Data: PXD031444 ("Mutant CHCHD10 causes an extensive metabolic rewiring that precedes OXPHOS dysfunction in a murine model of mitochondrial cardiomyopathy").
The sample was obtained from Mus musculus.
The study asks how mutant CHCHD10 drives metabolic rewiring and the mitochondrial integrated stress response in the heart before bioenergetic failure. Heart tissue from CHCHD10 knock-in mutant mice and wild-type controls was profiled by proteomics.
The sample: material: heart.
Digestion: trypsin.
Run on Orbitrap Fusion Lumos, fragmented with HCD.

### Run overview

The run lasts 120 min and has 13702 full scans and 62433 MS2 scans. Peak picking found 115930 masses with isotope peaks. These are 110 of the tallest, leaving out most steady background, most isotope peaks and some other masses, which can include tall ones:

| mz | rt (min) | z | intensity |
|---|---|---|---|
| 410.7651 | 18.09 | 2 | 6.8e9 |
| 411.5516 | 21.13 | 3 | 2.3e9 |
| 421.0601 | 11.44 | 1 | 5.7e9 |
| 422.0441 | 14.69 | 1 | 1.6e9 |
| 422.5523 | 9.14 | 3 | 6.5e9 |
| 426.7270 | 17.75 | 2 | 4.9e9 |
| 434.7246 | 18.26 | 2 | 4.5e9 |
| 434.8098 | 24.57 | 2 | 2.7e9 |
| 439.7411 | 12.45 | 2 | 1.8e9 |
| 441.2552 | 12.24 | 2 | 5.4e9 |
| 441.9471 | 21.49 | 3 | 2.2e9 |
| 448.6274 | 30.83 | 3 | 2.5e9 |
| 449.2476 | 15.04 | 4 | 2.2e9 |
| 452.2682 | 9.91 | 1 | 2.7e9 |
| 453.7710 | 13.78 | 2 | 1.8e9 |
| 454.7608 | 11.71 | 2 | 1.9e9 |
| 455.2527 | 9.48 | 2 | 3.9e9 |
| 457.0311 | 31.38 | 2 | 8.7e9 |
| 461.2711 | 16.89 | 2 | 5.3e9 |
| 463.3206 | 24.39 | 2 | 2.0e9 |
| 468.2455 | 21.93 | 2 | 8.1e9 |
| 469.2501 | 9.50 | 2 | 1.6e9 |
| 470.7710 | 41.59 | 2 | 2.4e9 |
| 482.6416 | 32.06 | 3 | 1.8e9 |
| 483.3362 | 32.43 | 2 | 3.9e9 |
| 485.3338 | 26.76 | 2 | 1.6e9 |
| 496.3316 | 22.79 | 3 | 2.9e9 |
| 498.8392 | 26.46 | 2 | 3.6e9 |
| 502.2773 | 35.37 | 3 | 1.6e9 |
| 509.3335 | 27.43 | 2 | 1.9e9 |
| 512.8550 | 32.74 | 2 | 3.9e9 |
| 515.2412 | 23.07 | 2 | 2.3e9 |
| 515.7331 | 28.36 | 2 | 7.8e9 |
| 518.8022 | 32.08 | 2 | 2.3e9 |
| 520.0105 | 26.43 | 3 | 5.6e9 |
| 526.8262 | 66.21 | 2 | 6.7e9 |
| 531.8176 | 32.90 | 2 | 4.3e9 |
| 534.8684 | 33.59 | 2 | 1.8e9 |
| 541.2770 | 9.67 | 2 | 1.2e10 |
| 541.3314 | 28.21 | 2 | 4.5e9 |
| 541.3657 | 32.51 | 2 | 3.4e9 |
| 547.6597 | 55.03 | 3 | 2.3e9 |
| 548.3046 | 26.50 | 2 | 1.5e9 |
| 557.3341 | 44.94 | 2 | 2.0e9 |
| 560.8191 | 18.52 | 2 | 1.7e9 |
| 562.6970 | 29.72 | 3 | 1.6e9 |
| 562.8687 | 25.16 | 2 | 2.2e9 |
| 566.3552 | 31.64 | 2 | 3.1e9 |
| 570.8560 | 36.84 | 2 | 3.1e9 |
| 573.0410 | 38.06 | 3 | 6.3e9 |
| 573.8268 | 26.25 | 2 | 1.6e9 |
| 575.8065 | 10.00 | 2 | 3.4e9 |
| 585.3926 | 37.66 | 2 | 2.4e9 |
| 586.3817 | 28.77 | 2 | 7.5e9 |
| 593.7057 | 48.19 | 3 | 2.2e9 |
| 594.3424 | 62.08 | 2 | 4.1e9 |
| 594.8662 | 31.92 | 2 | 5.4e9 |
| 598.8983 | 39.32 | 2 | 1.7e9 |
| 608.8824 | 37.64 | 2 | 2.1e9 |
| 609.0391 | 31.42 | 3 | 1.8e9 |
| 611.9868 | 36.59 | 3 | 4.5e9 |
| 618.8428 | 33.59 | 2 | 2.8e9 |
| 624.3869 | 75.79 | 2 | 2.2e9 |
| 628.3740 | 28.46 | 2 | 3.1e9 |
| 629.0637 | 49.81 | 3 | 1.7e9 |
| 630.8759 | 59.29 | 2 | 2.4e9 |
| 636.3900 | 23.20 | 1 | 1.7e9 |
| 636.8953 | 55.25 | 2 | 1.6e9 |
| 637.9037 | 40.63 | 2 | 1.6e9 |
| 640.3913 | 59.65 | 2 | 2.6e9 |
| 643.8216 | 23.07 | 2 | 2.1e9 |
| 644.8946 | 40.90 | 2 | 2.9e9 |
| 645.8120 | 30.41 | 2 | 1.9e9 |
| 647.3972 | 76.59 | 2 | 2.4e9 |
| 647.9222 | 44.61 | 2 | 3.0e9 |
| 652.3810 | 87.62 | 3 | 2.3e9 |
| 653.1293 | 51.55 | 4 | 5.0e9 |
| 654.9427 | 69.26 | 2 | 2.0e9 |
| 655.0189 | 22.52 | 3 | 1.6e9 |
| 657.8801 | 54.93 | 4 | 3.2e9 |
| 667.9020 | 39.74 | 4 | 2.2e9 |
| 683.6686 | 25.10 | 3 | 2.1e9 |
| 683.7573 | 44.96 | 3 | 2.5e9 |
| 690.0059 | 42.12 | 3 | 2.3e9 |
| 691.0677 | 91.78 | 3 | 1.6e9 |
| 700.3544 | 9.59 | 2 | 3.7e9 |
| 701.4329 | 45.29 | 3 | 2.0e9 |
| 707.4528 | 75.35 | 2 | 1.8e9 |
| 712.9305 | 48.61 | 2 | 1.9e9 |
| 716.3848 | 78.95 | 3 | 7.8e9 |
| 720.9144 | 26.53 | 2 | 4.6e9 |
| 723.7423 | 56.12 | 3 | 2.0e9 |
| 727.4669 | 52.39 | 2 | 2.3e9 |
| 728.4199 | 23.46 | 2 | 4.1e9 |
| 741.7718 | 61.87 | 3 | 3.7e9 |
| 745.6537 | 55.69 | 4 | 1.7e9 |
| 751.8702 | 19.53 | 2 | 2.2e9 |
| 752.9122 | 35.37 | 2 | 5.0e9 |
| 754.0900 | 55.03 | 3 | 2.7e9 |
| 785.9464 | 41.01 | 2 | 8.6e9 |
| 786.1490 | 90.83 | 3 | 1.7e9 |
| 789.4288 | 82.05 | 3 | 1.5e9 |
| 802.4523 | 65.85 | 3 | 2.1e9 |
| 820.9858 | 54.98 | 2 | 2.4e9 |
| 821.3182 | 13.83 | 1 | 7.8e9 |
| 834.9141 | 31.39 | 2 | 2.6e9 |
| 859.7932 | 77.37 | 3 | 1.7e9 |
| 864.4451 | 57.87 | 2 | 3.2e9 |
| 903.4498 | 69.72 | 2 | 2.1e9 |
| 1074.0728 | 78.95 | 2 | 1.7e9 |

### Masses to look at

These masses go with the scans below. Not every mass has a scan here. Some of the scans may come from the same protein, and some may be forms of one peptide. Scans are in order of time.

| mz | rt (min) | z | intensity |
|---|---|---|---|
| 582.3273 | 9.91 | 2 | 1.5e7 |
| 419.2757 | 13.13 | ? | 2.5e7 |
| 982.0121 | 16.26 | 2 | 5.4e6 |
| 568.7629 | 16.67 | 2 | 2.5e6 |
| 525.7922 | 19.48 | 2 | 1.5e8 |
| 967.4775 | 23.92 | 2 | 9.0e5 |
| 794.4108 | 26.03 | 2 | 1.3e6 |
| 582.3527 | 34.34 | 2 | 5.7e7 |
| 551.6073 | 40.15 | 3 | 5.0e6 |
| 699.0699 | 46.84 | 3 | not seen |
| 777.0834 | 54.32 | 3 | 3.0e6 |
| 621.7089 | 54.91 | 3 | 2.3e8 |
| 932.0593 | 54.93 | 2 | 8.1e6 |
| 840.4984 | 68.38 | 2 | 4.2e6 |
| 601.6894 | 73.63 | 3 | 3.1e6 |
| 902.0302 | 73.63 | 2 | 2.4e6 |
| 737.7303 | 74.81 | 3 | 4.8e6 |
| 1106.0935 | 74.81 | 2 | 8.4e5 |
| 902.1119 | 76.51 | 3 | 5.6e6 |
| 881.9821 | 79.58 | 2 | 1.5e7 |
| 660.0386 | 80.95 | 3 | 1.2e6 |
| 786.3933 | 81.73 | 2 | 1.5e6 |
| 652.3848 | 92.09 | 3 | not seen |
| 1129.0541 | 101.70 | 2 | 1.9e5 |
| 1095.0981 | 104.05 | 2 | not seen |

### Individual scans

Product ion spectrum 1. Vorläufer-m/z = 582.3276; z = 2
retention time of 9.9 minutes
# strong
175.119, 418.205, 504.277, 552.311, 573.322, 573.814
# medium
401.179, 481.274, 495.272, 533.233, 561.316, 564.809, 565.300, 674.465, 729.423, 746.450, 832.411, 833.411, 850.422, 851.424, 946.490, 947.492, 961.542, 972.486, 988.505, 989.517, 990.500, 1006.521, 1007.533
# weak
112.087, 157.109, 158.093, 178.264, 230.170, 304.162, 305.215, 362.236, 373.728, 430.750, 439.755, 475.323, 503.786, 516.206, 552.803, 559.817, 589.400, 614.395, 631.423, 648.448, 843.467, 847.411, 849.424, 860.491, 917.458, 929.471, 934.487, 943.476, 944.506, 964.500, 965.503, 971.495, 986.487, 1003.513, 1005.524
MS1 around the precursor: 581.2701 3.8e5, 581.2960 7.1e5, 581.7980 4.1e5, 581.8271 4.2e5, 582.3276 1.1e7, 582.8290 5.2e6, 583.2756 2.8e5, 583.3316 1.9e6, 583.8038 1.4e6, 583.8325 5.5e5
Best hit: [+304.2071]-GIRDNER (0.99)
Protein: Gelsolin (Gsn, P13020) (or a close relative)
Fragment annotation:
175.119	y(1)
304.162	y(2)
418.205	y(3)
533.233	y(4)
362.236	b(1)
475.323	b(2)
631.423	b(3)
746.450	b(4)
373.728	b(4)++
860.491	b(5)
430.750	b(5)++
495.272	b(6)++
157.109	y(1)-H2O
158.093	y(1)-NH3
401.179	y(3)-NH3
516.206	y(4)-NH3
614.395	b(3)-NH3
729.423	b(4)-NH3
843.467	b(5)-NH3
573.322	precursor-H2O++
573.814	precursor-NH3++
112.087	imm R-NH3
305.215	intact tag

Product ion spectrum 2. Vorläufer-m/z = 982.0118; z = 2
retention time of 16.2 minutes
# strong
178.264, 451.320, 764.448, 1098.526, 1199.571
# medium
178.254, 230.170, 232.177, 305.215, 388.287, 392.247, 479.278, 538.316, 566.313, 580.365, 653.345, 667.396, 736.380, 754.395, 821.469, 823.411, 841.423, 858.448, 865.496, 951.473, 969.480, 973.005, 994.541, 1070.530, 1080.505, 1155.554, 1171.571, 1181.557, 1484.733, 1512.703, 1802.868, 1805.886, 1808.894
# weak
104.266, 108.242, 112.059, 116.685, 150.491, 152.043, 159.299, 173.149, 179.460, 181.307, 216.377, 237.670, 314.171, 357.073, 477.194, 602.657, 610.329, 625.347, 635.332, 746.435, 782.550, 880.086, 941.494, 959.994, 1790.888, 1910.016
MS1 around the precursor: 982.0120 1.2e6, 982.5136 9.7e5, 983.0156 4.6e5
Best hit: [+304.2071]-SSSSTSQETPSEK[+304.2071] (0.99)
Protein: Protein FAM210A (Fam210a, Q8BGY7)
Fragment annotation:
451.320	y(1)
580.365	y(2)
667.396	y(3)
764.448	y(4)
865.496	y(5)
994.541	y(6)
1484.733	y(11)
392.247	b(1)
479.278	b(2)
566.313	b(3)
653.345	b(4)
754.395	b(5)
841.423	b(6)
969.480	b(7)
1098.526	b(8)
1199.571	b(9)
1512.703	b(12)
746.435	y(4)-H2O
635.332	b(4)-H2O
736.380	b(5)-H2O
823.411	b(6)-H2O
951.473	b(7)-H2O
1080.505	b(8)-H2O
1181.557	b(9)-H2O
538.316	a(3)
625.347	a(4)
1070.530	a(8)
1171.571	a(9)
973.005	precursor-H2O++
305.215	intact tag

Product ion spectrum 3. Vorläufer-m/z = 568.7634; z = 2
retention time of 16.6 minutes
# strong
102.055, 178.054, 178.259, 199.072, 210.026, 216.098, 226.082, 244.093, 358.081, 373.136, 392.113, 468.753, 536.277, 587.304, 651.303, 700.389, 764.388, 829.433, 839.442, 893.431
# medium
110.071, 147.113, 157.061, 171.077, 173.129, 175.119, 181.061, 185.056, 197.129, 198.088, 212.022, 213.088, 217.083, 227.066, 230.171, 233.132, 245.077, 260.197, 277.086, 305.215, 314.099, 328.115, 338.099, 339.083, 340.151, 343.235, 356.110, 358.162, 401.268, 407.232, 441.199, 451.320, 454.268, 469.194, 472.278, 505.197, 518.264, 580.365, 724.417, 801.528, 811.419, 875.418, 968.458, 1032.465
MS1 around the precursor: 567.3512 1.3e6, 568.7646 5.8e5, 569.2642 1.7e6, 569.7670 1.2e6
Best hit: not identified

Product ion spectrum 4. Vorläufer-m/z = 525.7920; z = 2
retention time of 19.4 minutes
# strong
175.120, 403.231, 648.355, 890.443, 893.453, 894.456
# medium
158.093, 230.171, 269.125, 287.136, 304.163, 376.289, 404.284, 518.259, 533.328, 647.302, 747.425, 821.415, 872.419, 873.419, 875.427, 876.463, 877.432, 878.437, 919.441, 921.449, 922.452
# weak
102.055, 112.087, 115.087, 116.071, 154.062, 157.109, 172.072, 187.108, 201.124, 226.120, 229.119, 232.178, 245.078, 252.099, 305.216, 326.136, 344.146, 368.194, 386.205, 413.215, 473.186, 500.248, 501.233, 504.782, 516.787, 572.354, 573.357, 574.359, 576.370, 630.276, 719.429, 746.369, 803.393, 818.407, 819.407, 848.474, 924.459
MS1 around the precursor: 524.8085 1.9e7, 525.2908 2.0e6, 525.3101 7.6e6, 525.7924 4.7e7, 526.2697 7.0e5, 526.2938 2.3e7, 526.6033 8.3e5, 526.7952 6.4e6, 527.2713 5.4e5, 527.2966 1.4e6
Best hit: no reliable match

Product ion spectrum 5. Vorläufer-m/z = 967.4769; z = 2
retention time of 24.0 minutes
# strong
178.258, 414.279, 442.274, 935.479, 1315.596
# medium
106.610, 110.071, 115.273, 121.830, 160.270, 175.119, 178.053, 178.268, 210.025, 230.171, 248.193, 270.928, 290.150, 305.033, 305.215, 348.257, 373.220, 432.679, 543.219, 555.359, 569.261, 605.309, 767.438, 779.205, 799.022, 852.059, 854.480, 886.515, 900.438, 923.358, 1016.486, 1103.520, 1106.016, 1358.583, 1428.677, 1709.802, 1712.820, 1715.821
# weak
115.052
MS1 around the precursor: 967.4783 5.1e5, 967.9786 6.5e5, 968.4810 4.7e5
Best hit: [+304.2071]-HLM[+15.9949]ESPANEMTPTR (0.99)
Protein: Cytosol aminopeptidase (Lap3, Q9CPY7)
Fragment annotation:
175.119	y(1)
373.220	y(3)
605.309	y(5)
1016.486	y(9)
1103.520	y(10)
442.274	b(1)
555.359	b(2)
1315.596	y(12)-CH4SO
1428.677	y(13)-CH4SO
767.438	b(4)-CH4SO
414.279	a(1)
935.479	precursor-CH4SO++
110.071	imm H
305.215	intact tag

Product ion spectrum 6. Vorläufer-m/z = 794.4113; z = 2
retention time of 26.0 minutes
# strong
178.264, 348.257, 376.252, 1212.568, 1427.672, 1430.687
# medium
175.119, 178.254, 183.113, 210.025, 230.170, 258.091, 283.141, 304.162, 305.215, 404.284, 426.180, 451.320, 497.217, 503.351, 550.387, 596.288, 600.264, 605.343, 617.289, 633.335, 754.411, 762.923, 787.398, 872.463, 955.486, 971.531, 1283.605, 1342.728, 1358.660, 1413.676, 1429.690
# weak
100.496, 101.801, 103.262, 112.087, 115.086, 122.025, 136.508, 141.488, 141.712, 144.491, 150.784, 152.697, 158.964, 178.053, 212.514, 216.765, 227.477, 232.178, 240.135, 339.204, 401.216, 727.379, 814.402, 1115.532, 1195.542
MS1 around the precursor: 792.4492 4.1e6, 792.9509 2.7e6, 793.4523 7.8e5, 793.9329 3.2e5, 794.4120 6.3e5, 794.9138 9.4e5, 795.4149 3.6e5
Best hit: [+304.2071]-APC[+57.0215]PAAVPSEER (0.99)
Protein: Phosphopantothenoylcysteine decarboxylase (Ppcdc, Q8BZB2)
Fragment annotation:
175.119	y(1)
304.162	y(2)
617.289	y(5)
787.398	y(7)
955.486	y(9)
1212.568	y(11)
376.252	b(1)
633.335	b(3)
872.463	b(6)
971.531	b(7)
600.264	y(5)-NH3
1195.542	y(11)-NH3
348.257	a(1)
605.343	a(3)
240.135	internal-PAA
258.091	internal-PC[+57.0215]
339.204	internal-PAAV
426.180	internal-PC[+57.0215]PA
497.217	internal-PC[+57.0215]PAA
596.288	internal-PC[+57.0215]PAAV
112.087	imm R-NH3
305.215	intact tag

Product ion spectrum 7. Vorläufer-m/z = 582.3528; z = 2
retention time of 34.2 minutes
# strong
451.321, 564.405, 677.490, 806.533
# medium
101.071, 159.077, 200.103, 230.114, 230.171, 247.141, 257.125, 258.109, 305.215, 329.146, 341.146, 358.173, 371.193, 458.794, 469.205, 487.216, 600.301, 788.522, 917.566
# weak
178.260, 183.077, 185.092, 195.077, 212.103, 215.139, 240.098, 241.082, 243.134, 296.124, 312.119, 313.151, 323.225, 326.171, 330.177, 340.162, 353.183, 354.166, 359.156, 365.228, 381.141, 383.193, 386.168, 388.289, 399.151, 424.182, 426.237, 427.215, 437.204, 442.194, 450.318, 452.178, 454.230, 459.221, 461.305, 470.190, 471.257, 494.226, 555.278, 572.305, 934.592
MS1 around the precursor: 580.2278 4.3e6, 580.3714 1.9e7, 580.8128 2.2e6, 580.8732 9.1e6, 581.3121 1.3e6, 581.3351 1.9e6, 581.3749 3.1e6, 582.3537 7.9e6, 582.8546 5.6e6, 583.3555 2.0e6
Best hit: TGAQELLK[+304.2071] (0.99)
Protein: Gelsolin (Gsn, P13020)
Fragment annotation:
451.321	y(1)
564.405	y(2)
677.490	y(3)
806.533	y(4)
934.592	y(5)
159.077	b(2)
230.114	b(3)
358.173	b(4)
487.216	b(5)
600.301	b(6)
788.522	y(4)-H2O
917.566	y(5)-NH3
458.794	y(5)-H2O++
212.103	b(3)-H2O
340.162	b(4)-H2O
341.146	b(4)-NH3
469.205	b(5)-H2O
470.190	b(5)-NH3
330.177	a(4)
459.221	a(5)
572.305	a(6)
200.103	internal-AQ
215.139	internal-EL-CO
240.098	internal-QE-H2O
243.134	internal-EL
257.125	internal-GAQ
258.109	internal-QE
329.146	internal-AQE
353.183	internal-QEL-H2O
371.193	internal-QEL
386.168	internal-GAQE
101.071	imm Q
305.215	intact tag

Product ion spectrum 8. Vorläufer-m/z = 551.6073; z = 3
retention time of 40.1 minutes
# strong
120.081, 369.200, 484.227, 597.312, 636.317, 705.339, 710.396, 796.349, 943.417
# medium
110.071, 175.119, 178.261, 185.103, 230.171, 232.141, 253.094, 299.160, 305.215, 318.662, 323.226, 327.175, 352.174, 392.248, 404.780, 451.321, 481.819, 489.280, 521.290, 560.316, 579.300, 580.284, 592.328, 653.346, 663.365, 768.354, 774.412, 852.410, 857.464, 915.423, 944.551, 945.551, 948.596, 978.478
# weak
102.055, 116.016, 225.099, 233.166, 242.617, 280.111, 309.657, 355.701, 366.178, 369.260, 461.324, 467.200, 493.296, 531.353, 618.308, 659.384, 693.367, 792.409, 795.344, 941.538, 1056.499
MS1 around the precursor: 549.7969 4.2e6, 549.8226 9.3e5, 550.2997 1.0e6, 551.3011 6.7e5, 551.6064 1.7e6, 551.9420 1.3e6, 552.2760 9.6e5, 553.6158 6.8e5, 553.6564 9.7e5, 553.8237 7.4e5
Best hit: [+304.2071]-SEDC[+57.0215]FILDHGR (0.99)
Protein: Gelsolin (Gsn, P13020)
Fragment annotation:
175.119	y(1)
232.141	y(2)
369.200	y(3)
185.103	y(3)++
484.227	y(4)
242.617	y(4)++
597.312	y(5)
299.160	y(5)++
710.396	y(6)
355.701	y(6)++
857.464	y(7)
392.248	b(1)
521.290	b(2)
636.317	b(3)
796.349	b(4)
943.417	b(5)
1056.499	b(6)
352.174	y(3)-NH3
467.200	y(4)-NH3
579.300	y(5)-H2O
580.284	y(5)-NH3
693.367	y(6)-NH3
618.308	b(3)-H2O
493.296	a(2)
768.354	a(4)
915.423	a(5)
225.099	internal-DH-CO
253.094	internal-DH
366.178	internal-LDH
102.055	imm E
110.071	imm H
120.081	imm F
305.215	intact tag

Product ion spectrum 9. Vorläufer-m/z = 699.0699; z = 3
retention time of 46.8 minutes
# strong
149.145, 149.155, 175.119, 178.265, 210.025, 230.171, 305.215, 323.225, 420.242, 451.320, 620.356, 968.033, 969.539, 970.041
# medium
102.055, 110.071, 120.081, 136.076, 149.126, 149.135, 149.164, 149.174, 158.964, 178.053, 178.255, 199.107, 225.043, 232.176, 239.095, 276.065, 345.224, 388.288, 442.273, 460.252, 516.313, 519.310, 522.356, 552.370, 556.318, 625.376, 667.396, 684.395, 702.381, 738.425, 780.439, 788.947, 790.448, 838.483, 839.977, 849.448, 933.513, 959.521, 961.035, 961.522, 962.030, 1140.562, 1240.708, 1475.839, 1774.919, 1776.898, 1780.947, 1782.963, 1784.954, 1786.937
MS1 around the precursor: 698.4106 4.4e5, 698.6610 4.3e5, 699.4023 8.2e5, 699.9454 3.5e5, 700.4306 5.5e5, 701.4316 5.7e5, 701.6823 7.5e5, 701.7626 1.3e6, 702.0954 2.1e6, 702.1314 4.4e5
Best hit: [+304.2071]-DVTPEATK[+304.2071]EVIER (0.99)
Protein: Gephyrin (Gphn, Q8BUV3)
Fragment annotation:
175.119	y(1)
516.313	y(4)
625.376	y(8)++
1475.839	y(10)
738.425	y(10)++
788.947	y(11)++
838.483	y(12)++
420.242	b(1)
519.310	b(2)
620.356	b(3)
790.448	b(9)++
839.977	b(10)++
961.035	b(12)++
780.439	y(11)-NH3++
102.055	imm E
305.215	intact tag

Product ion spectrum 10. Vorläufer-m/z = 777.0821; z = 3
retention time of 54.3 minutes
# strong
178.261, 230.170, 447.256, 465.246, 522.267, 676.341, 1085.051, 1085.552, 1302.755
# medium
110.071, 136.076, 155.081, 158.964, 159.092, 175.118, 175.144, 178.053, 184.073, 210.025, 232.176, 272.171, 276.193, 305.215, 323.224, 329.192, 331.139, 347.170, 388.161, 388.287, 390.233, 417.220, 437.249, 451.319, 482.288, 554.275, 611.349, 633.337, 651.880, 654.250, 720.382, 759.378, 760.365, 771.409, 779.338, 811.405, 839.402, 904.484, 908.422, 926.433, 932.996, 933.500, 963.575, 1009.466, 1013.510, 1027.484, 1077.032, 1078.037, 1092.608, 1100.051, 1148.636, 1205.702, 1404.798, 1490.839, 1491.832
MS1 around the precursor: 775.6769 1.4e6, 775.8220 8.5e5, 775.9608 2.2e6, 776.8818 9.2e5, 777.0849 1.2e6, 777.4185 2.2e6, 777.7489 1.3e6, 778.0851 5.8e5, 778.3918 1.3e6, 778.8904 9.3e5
Best hit: [+304.2071]-C[+57.0215]GPGYSTPLEAMK[+304.2071]GPR (0.99)
Protein: Methanethiol oxidase (Selenbp1, P17563)
Fragment annotation:
175.118	y(1)
272.171	y(2)
329.192	y(3)
963.575	y(6)
482.288	y(6)++
1092.608	y(7)
1205.702	y(8)
1302.755	y(9)
651.880	y(9)++
1490.839	y(11)
904.484	y(14)++
932.996	y(15)++
465.246	b(1)
522.267	b(2)
676.341	b(4)
839.402	b(5)
926.433	b(6)
1027.484	b(7)
908.422	b(6)-H2O
1009.466	b(7)-H2O
437.249	a(1)
811.405	a(5)
771.409	precursor-NH3+++
136.076	imm Y
305.215	intact tag
933.500	y(15)++ M+1
1491.832	y(11) M+1

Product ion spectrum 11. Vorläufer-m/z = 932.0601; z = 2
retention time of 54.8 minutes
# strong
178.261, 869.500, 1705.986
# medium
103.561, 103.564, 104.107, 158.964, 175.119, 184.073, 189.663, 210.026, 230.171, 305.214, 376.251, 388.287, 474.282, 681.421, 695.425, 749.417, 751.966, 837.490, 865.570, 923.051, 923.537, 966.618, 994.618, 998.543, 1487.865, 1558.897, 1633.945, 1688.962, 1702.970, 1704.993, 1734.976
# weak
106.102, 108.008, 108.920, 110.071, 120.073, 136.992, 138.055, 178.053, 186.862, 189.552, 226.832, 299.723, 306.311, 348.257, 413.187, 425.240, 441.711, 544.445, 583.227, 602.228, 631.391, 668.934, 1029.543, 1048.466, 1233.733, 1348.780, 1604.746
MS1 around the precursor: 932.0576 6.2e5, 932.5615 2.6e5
Best hit: [+304.2071]-AGK[+304.2071]EPGLQIWR (0.99)
Protein: Gelsolin (Gsn, P13020)
Fragment annotation:
175.119	y(1)
474.282	y(3)
869.500	y(7)
998.543	y(8)
1487.865	y(10)
376.251	b(1)
865.570	b(3)
994.618	b(4)
631.391	b(7)++
695.425	b(8)++
751.966	b(9)++
348.257	a(1)
966.618	a(4)
923.051	precursor-H2O++
923.537	precursor-NH3++
305.214	intact tag

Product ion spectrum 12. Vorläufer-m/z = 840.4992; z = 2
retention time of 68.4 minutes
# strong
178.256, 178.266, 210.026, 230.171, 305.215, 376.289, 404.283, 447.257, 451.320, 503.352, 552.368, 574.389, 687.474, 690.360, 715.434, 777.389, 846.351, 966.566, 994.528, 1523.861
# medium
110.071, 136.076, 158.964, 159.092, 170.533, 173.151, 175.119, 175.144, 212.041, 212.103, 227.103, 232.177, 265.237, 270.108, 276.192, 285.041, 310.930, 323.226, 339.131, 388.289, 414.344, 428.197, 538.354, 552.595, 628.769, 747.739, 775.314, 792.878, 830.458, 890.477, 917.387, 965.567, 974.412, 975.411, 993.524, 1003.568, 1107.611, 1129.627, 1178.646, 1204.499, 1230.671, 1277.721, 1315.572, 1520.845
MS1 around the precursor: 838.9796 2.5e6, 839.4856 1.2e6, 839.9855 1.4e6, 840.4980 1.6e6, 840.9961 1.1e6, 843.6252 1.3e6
Best hit: [+304.2071]-VVAIYDYTK[+304.2071] (0.99)
Protein: Abl interactor 1 (Abi1, Q8CBW3) (or a close relative)
Fragment annotation:
451.320	y(1)
552.368	y(2)
715.434	y(3)
830.458	y(4)
993.524	y(5)
404.283	b(1)
503.352	b(2)
574.389	b(3)
687.474	b(4)
965.567	b(6)
376.289	a(1)
136.076	imm Y
305.215	intact tag
994.528	y(5) M+1

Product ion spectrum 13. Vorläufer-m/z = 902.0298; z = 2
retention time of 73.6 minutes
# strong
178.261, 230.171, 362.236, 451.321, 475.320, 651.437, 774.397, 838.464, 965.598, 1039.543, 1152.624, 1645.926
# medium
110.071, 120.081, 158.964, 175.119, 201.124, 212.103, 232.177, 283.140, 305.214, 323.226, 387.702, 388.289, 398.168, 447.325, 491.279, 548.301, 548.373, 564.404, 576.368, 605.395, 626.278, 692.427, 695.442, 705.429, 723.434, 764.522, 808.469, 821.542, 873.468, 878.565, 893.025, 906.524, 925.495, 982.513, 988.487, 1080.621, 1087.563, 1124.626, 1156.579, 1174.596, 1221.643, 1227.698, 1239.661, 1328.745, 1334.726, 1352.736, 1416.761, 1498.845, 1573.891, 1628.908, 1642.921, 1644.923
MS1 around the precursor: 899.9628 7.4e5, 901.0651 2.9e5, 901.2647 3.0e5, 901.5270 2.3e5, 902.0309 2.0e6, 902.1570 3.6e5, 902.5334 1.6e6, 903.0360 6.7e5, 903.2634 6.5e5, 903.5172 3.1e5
Best hit: [+304.2071]-GITFDSGGISIK[+304.2071] (0.99)
Protein: Cytosol aminopeptidase (Lap3, Q9CPY7)
Fragment annotation:
451.321	y(1)
564.404	y(2)
651.437	y(3)
764.522	y(4)
821.542	y(5)
878.565	y(6)
965.598	y(7)
1080.621	y(8)
1227.698	y(9)
1328.745	y(10)
362.236	b(1)
475.320	b(2)
576.368	b(3)
723.434	b(4)
838.464	b(5)
925.495	b(6)
982.513	b(7)
1039.543	b(8)
1152.624	b(9)
1239.661	b(10)
1352.736	b(11)
705.429	b(4)-H2O
1221.643	b(10)-H2O
1334.726	b(11)-H2O
447.325	a(2)
548.373	a(3)
695.442	a(4)
1124.626	a(9)
893.025	precursor-H2O++
201.124	internal-IS
120.081	imm F
305.214	intact tag

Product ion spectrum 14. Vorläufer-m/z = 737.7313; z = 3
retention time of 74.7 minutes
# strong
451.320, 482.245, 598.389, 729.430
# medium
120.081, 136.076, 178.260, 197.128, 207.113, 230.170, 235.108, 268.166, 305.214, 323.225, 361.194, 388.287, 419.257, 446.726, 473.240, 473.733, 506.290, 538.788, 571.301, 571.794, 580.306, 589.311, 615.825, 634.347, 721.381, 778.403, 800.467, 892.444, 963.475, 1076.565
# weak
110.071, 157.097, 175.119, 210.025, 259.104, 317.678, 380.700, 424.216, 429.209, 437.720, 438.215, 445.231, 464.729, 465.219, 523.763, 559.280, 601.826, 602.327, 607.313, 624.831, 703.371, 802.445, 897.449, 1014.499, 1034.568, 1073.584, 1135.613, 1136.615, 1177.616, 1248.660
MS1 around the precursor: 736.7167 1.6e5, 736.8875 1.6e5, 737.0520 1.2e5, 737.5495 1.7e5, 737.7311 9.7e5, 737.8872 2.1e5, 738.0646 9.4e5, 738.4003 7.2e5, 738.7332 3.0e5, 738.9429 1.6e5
Best hit: [+304.2071]-NSQSGNALTAYAMFK[+304.2071] (0.99)
Protein: Protein FAM210A (Fam210a, Q8BGY7)
Fragment annotation:
451.320	y(1)
598.389	y(2)
729.430	y(3)
800.467	y(4)
1034.568	y(6)
1135.613	y(7)
419.257	b(1)
506.290	b(2)
634.347	b(3)
721.381	b(4)
778.403	b(5)
892.444	b(6)
963.475	b(7)
1076.565	b(8)
1177.616	b(9)
1248.660	b(10)
703.371	b(4)-H2O
207.113	internal-AY-CO
235.108	internal-AY
259.104	internal-SGN
120.081	imm F
136.076	imm Y
305.214	intact tag
1136.615	y(7) M+1

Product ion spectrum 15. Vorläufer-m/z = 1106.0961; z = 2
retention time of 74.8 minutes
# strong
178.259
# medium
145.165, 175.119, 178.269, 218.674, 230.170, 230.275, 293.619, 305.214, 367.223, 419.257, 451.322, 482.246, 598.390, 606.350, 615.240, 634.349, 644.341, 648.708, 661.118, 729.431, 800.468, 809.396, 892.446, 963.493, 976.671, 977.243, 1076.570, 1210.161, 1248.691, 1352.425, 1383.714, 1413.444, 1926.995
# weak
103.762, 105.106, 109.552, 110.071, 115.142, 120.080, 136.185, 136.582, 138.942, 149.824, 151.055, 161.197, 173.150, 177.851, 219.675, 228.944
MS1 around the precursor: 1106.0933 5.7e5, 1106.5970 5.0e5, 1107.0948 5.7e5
Same neutral mass as scan 14, at another charge and at about the same time. Shared peaks include that scan's b(3), b(6), b(7), b(8), y(1), y(2), y(3) and y(4).
Best hit: [+304.2071]-NSQSGNALTAYAMFK[+304.2071] (0.99)
Protein: Protein FAM210A (Fam210a, Q8BGY7)
Fragment annotation:
451.322	y(1)
598.390	y(2)
729.431	y(3)
800.468	y(4)
1248.691	y(8)
419.257	b(1)
634.349	b(3)
892.446	b(6)
963.493	b(7)
1076.570	b(8)
606.350	a(3)
120.080	imm F
305.214	intact tag

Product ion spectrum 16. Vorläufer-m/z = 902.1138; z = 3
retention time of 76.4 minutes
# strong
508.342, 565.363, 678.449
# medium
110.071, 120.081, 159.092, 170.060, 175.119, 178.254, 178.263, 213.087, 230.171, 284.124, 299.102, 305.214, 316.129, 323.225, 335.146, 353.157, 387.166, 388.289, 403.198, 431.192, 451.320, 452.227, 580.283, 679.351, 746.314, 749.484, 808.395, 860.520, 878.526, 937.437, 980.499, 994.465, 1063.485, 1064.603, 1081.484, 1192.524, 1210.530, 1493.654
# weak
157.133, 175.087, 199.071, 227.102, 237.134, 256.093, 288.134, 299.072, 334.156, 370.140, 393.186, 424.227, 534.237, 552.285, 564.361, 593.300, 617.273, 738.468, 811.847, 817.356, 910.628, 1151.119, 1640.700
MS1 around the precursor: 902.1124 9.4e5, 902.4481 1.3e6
Best hit: SQHVQVEEGSEPDAFWEALGGK[+304.2071] (0.99)
Protein: Gelsolin (Gsn, P13020)
Fragment annotation:
451.320	y(1)
508.342	y(2)
565.363	y(3)
678.449	y(4)
749.484	y(5)
878.526	y(6)
1064.603	y(7)
353.157	b(3)
452.227	b(4)
580.283	b(5)
679.351	b(6)
808.395	b(7)
937.437	b(8)
994.465	b(9)
1081.484	b(10)
1210.530	b(11)
1493.654	b(14)
860.520	y(6)-H2O
199.071	b(2)-NH3
335.146	b(3)-H2O
1063.485	b(10)-H2O
1192.524	b(11)-H2O
213.087	internal-PD
227.102	internal-EP
237.134	internal-HV
284.124	internal-PDA
288.134	internal-WE-CO
316.129	internal-WE
334.156	internal-FW
387.166	internal-WEA
431.192	internal-PDAF
534.237	internal-AFWE
617.273	internal-PDAFW
746.314	internal-PDAFWE
110.071	imm H
120.081	imm F
159.092	imm W
305.214	intact tag

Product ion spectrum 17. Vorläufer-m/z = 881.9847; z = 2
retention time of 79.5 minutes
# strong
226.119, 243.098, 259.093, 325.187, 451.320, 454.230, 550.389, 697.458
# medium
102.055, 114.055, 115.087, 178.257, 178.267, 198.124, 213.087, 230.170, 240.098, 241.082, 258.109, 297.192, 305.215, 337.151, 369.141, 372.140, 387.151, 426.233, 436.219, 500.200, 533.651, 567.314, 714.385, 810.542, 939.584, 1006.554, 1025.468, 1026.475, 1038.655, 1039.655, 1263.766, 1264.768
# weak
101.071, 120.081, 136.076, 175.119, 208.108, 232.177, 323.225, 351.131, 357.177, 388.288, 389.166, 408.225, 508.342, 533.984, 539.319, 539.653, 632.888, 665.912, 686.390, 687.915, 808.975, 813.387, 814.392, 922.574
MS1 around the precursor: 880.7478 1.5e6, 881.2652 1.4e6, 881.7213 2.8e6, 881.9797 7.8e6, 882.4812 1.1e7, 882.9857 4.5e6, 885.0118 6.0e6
Best hit: [+42.0106]-AEEQPQVELFVK[+304.2071] (0.99)
Protein: Chloride intracellular channel protein 1 (Clic1, Q9Z1Q5)
Fragment annotation:
451.320	y(1)
550.389	y(2)
697.458	y(3)
810.542	y(4)
939.584	y(5)
1038.655	y(6)
1263.766	y(8)
114.055	b(1)
243.098	b(2)
372.140	b(3)
500.200	b(4)
198.124	internal-QP-CO
226.119	internal-QP
240.098	internal-EQ-H2O
241.082	internal-EE-H2O
258.109	internal-EQ
259.093	internal-EE
325.187	internal-PQV
357.177	internal-QVE
369.141	internal-EEQ-H2O
387.151	internal-EEQ
454.230	internal-PQVE
567.314	internal-PQVEL
714.385	internal-PQVELF
101.071	imm Q
102.055	imm E
120.081	imm F
305.215	intact tag
1039.655	y(6) M+1

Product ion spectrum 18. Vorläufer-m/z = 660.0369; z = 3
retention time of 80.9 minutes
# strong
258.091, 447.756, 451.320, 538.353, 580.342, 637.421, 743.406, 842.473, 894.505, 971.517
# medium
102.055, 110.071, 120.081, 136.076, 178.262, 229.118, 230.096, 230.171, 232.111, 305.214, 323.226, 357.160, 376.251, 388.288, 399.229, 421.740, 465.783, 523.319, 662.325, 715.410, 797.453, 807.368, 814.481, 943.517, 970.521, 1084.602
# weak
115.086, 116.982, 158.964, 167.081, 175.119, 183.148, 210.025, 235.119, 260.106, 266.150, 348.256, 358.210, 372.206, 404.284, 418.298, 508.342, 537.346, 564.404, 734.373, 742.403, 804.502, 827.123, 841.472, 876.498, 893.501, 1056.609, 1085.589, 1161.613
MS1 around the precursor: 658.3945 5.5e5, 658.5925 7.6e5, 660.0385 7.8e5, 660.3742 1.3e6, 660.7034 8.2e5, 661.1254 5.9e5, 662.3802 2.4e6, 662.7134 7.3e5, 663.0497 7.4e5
Best hit: [+304.2071]-AFGYVEIPC[+57.0215]VSK[+304.2071] (0.99)
Protein: Phosphopantothenoylcysteine decarboxylase (Ppcdc, Q8BZB2)
Fragment annotation:
451.320	y(1)
538.353	y(2)
637.421	y(3)
797.453	y(4)
399.229	y(4)++
894.505	y(5)
447.756	y(5)++
376.251	b(1)
523.319	b(2)
580.342	b(3)
743.406	b(4)
842.473	b(5)
971.517	b(6)
1084.602	b(7)
876.498	y(5)-H2O
348.256	a(1)
715.410	a(4)
814.481	a(5)
943.517	a(6)
1056.609	a(7)
229.118	internal-VE
230.096	internal-PC[+57.0215]-CO
232.111	internal-C[+57.0215]V-CO
258.091	internal-PC[+57.0215]
260.106	internal-C[+57.0215]V
357.160	internal-PC[+57.0215]V
102.055	imm E
120.081	imm F
136.076	imm Y
305.214	intact tag

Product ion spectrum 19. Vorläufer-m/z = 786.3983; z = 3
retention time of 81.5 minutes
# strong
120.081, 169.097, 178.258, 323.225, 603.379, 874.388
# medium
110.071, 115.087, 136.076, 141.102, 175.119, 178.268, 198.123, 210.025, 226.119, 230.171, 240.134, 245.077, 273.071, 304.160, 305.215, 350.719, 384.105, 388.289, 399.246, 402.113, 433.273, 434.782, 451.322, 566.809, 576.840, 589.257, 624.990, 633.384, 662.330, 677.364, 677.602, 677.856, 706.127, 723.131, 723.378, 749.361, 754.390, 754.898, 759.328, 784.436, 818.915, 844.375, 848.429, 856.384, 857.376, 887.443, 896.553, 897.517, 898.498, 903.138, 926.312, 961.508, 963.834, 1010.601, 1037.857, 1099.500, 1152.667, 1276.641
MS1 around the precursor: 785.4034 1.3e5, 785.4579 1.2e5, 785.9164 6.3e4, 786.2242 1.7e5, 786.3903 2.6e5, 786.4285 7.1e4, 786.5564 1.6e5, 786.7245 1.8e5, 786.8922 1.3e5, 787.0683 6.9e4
Best hit: not identified

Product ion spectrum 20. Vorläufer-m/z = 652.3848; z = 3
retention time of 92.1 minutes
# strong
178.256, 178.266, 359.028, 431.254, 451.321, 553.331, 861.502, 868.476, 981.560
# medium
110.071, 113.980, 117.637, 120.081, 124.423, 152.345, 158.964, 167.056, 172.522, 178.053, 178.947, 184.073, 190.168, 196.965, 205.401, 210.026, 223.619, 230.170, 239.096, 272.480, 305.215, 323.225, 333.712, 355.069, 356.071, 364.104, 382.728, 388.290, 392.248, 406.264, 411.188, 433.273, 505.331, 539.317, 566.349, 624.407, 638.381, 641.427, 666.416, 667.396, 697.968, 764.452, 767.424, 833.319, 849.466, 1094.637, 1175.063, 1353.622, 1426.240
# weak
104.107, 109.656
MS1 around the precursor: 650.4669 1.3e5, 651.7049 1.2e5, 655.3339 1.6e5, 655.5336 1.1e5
Best hit: [+304.2071]-TFISDLLPPTDK[+304.2071] (0.99)
Protein: HEAT repeat-containing protein 3 (Heatr3, Q8BQM4)
Fragment annotation:
451.321	y(1)
566.349	y(2)
667.396	y(3)
764.452	y(4)
382.728	y(4)++
861.502	y(5)
431.254	y(5)++
406.264	b(1)
553.331	b(2)
666.416	b(3)
868.476	b(5)
981.560	b(6)
1094.637	b(7)
411.188	internal-PPTD
120.081	imm F
305.215	intact tag

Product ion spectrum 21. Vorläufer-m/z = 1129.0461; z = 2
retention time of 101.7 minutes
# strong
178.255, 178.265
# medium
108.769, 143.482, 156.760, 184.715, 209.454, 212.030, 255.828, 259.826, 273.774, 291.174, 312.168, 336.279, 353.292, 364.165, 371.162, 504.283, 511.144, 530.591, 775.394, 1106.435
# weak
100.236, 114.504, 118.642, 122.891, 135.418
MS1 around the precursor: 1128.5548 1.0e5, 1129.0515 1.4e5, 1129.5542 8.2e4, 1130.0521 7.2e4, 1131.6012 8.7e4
Best hit: no peptide assigned

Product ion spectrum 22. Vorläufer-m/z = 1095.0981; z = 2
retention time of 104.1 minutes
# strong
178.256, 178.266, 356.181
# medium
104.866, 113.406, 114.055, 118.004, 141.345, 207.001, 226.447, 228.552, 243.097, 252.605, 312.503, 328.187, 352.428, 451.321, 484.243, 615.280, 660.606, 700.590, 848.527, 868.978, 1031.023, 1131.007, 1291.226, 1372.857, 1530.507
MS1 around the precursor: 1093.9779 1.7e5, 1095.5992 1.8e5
Best hit: [+42.0106]-AELQMLLEEEIPSGK[+304.2071]R (0.90)
Protein: Abl interactor 1 (Abi1, Q8CBW3)
Fragment annotation:
848.527	y(5)
114.055	b(1)
243.097	b(2)
356.181	b(3)
484.243	b(4)
615.280	b(5)
328.187	a(3)

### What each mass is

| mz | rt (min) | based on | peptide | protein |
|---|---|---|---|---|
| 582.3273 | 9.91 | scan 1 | [+304.2071]-GIRDNER | Gsn (or a close relative) |
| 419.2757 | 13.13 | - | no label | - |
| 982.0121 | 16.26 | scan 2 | [+304.2071]-SSSSTSQETPSEK[+304.2071] | Fam210a |
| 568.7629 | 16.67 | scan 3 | no label | - |
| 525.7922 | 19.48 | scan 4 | no label | - |
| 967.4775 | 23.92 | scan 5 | [+304.2071]-HLM[+15.9949]ESPANEMTPTR | Lap3 |
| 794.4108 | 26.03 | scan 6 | [+304.2071]-APC[+57.0215]PAAVPSEER | Ppcdc |
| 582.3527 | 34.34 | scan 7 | TGAQELLK[+304.2071] | Gsn |
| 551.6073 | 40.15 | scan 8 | [+304.2071]-SEDC[+57.0215]FILDHGR | Gsn |
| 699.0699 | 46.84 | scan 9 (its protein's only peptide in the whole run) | [+304.2071]-DVTPEATK[+304.2071]EVIER | Gphn (rests on one peptide) |
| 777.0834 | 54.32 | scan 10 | [+304.2071]-C[+57.0215]GPGYSTPLEAMK[+304.2071]GPR | Selenbp1 |
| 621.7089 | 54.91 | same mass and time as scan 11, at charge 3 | [+304.2071]-AGK[+304.2071]EPGLQIWR | Gsn |
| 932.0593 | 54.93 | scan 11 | [+304.2071]-AGK[+304.2071]EPGLQIWR | Gsn |
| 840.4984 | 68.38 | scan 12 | [+304.2071]-VVAIYDYTK[+304.2071] | Abi1 (or a close relative) |
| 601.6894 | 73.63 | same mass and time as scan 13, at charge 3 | [+304.2071]-GITFDSGGISIK[+304.2071] | Lap3 |
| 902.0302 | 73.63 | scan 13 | [+304.2071]-GITFDSGGISIK[+304.2071] | Lap3 |
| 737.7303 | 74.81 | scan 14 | [+304.2071]-NSQSGNALTAYAMFK[+304.2071] | Fam210a |
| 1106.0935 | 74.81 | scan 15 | [+304.2071]-NSQSGNALTAYAMFK[+304.2071] | Fam210a |
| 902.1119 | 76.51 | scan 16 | SQHVQVEEGSEPDAFWEALGGK[+304.2071] | Gsn |
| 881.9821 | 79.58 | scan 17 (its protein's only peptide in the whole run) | [+42.0106]-AEEQPQVELFVK[+304.2071] | Clic1 (rests on one peptide) |
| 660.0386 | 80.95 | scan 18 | [+304.2071]-AFGYVEIPC[+57.0215]VSK[+304.2071] | Ppcdc |
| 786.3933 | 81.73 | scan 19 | no label | - |
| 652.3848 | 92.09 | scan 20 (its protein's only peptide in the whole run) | [+304.2071]-TFISDLLPPTDK[+304.2071] | Heatr3 (rests on one peptide) |
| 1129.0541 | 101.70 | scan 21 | no label | - |
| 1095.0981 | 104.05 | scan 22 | [+42.0106]-AELQMLLEEEIPSGK[+304.2071]R | Abi1 |

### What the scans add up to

- Scans 1, 7, 8, 11 and 16: 5 peptides of Gelsolin (Gsn, P13020). These scans cover residues 60-70, 244-250, 326-336, 614-621 and 625-646 of its 780 residues. 1 of the peptides could also come from a close relative.
- Scans 2, 14 and 15: 2 peptides of Protein FAM210A (Fam210a, Q8BGY7). These scans cover residues 97-109 and 182-196 of its 273 residues.
- Scans 5 and 13: 2 peptides of Cytosol aminopeptidase (Lap3, Q9CPY7). These scans cover residues 201-214 and 283-294 of its 519 residues.
- Scans 6 and 18: 2 peptides of Phosphopantothenoylcysteine decarboxylase (Ppcdc, Q8BZB2). These scans cover residues 5-16 and 158-169 of its 204 residues.
- Scans 12 and 22: 2 peptides of Abl interactor 1 (Abi1, Q8CBW3). These scans cover residues 2-17 and 424-432 of its 481 residues. 1 of the peptides could also come from a close relative.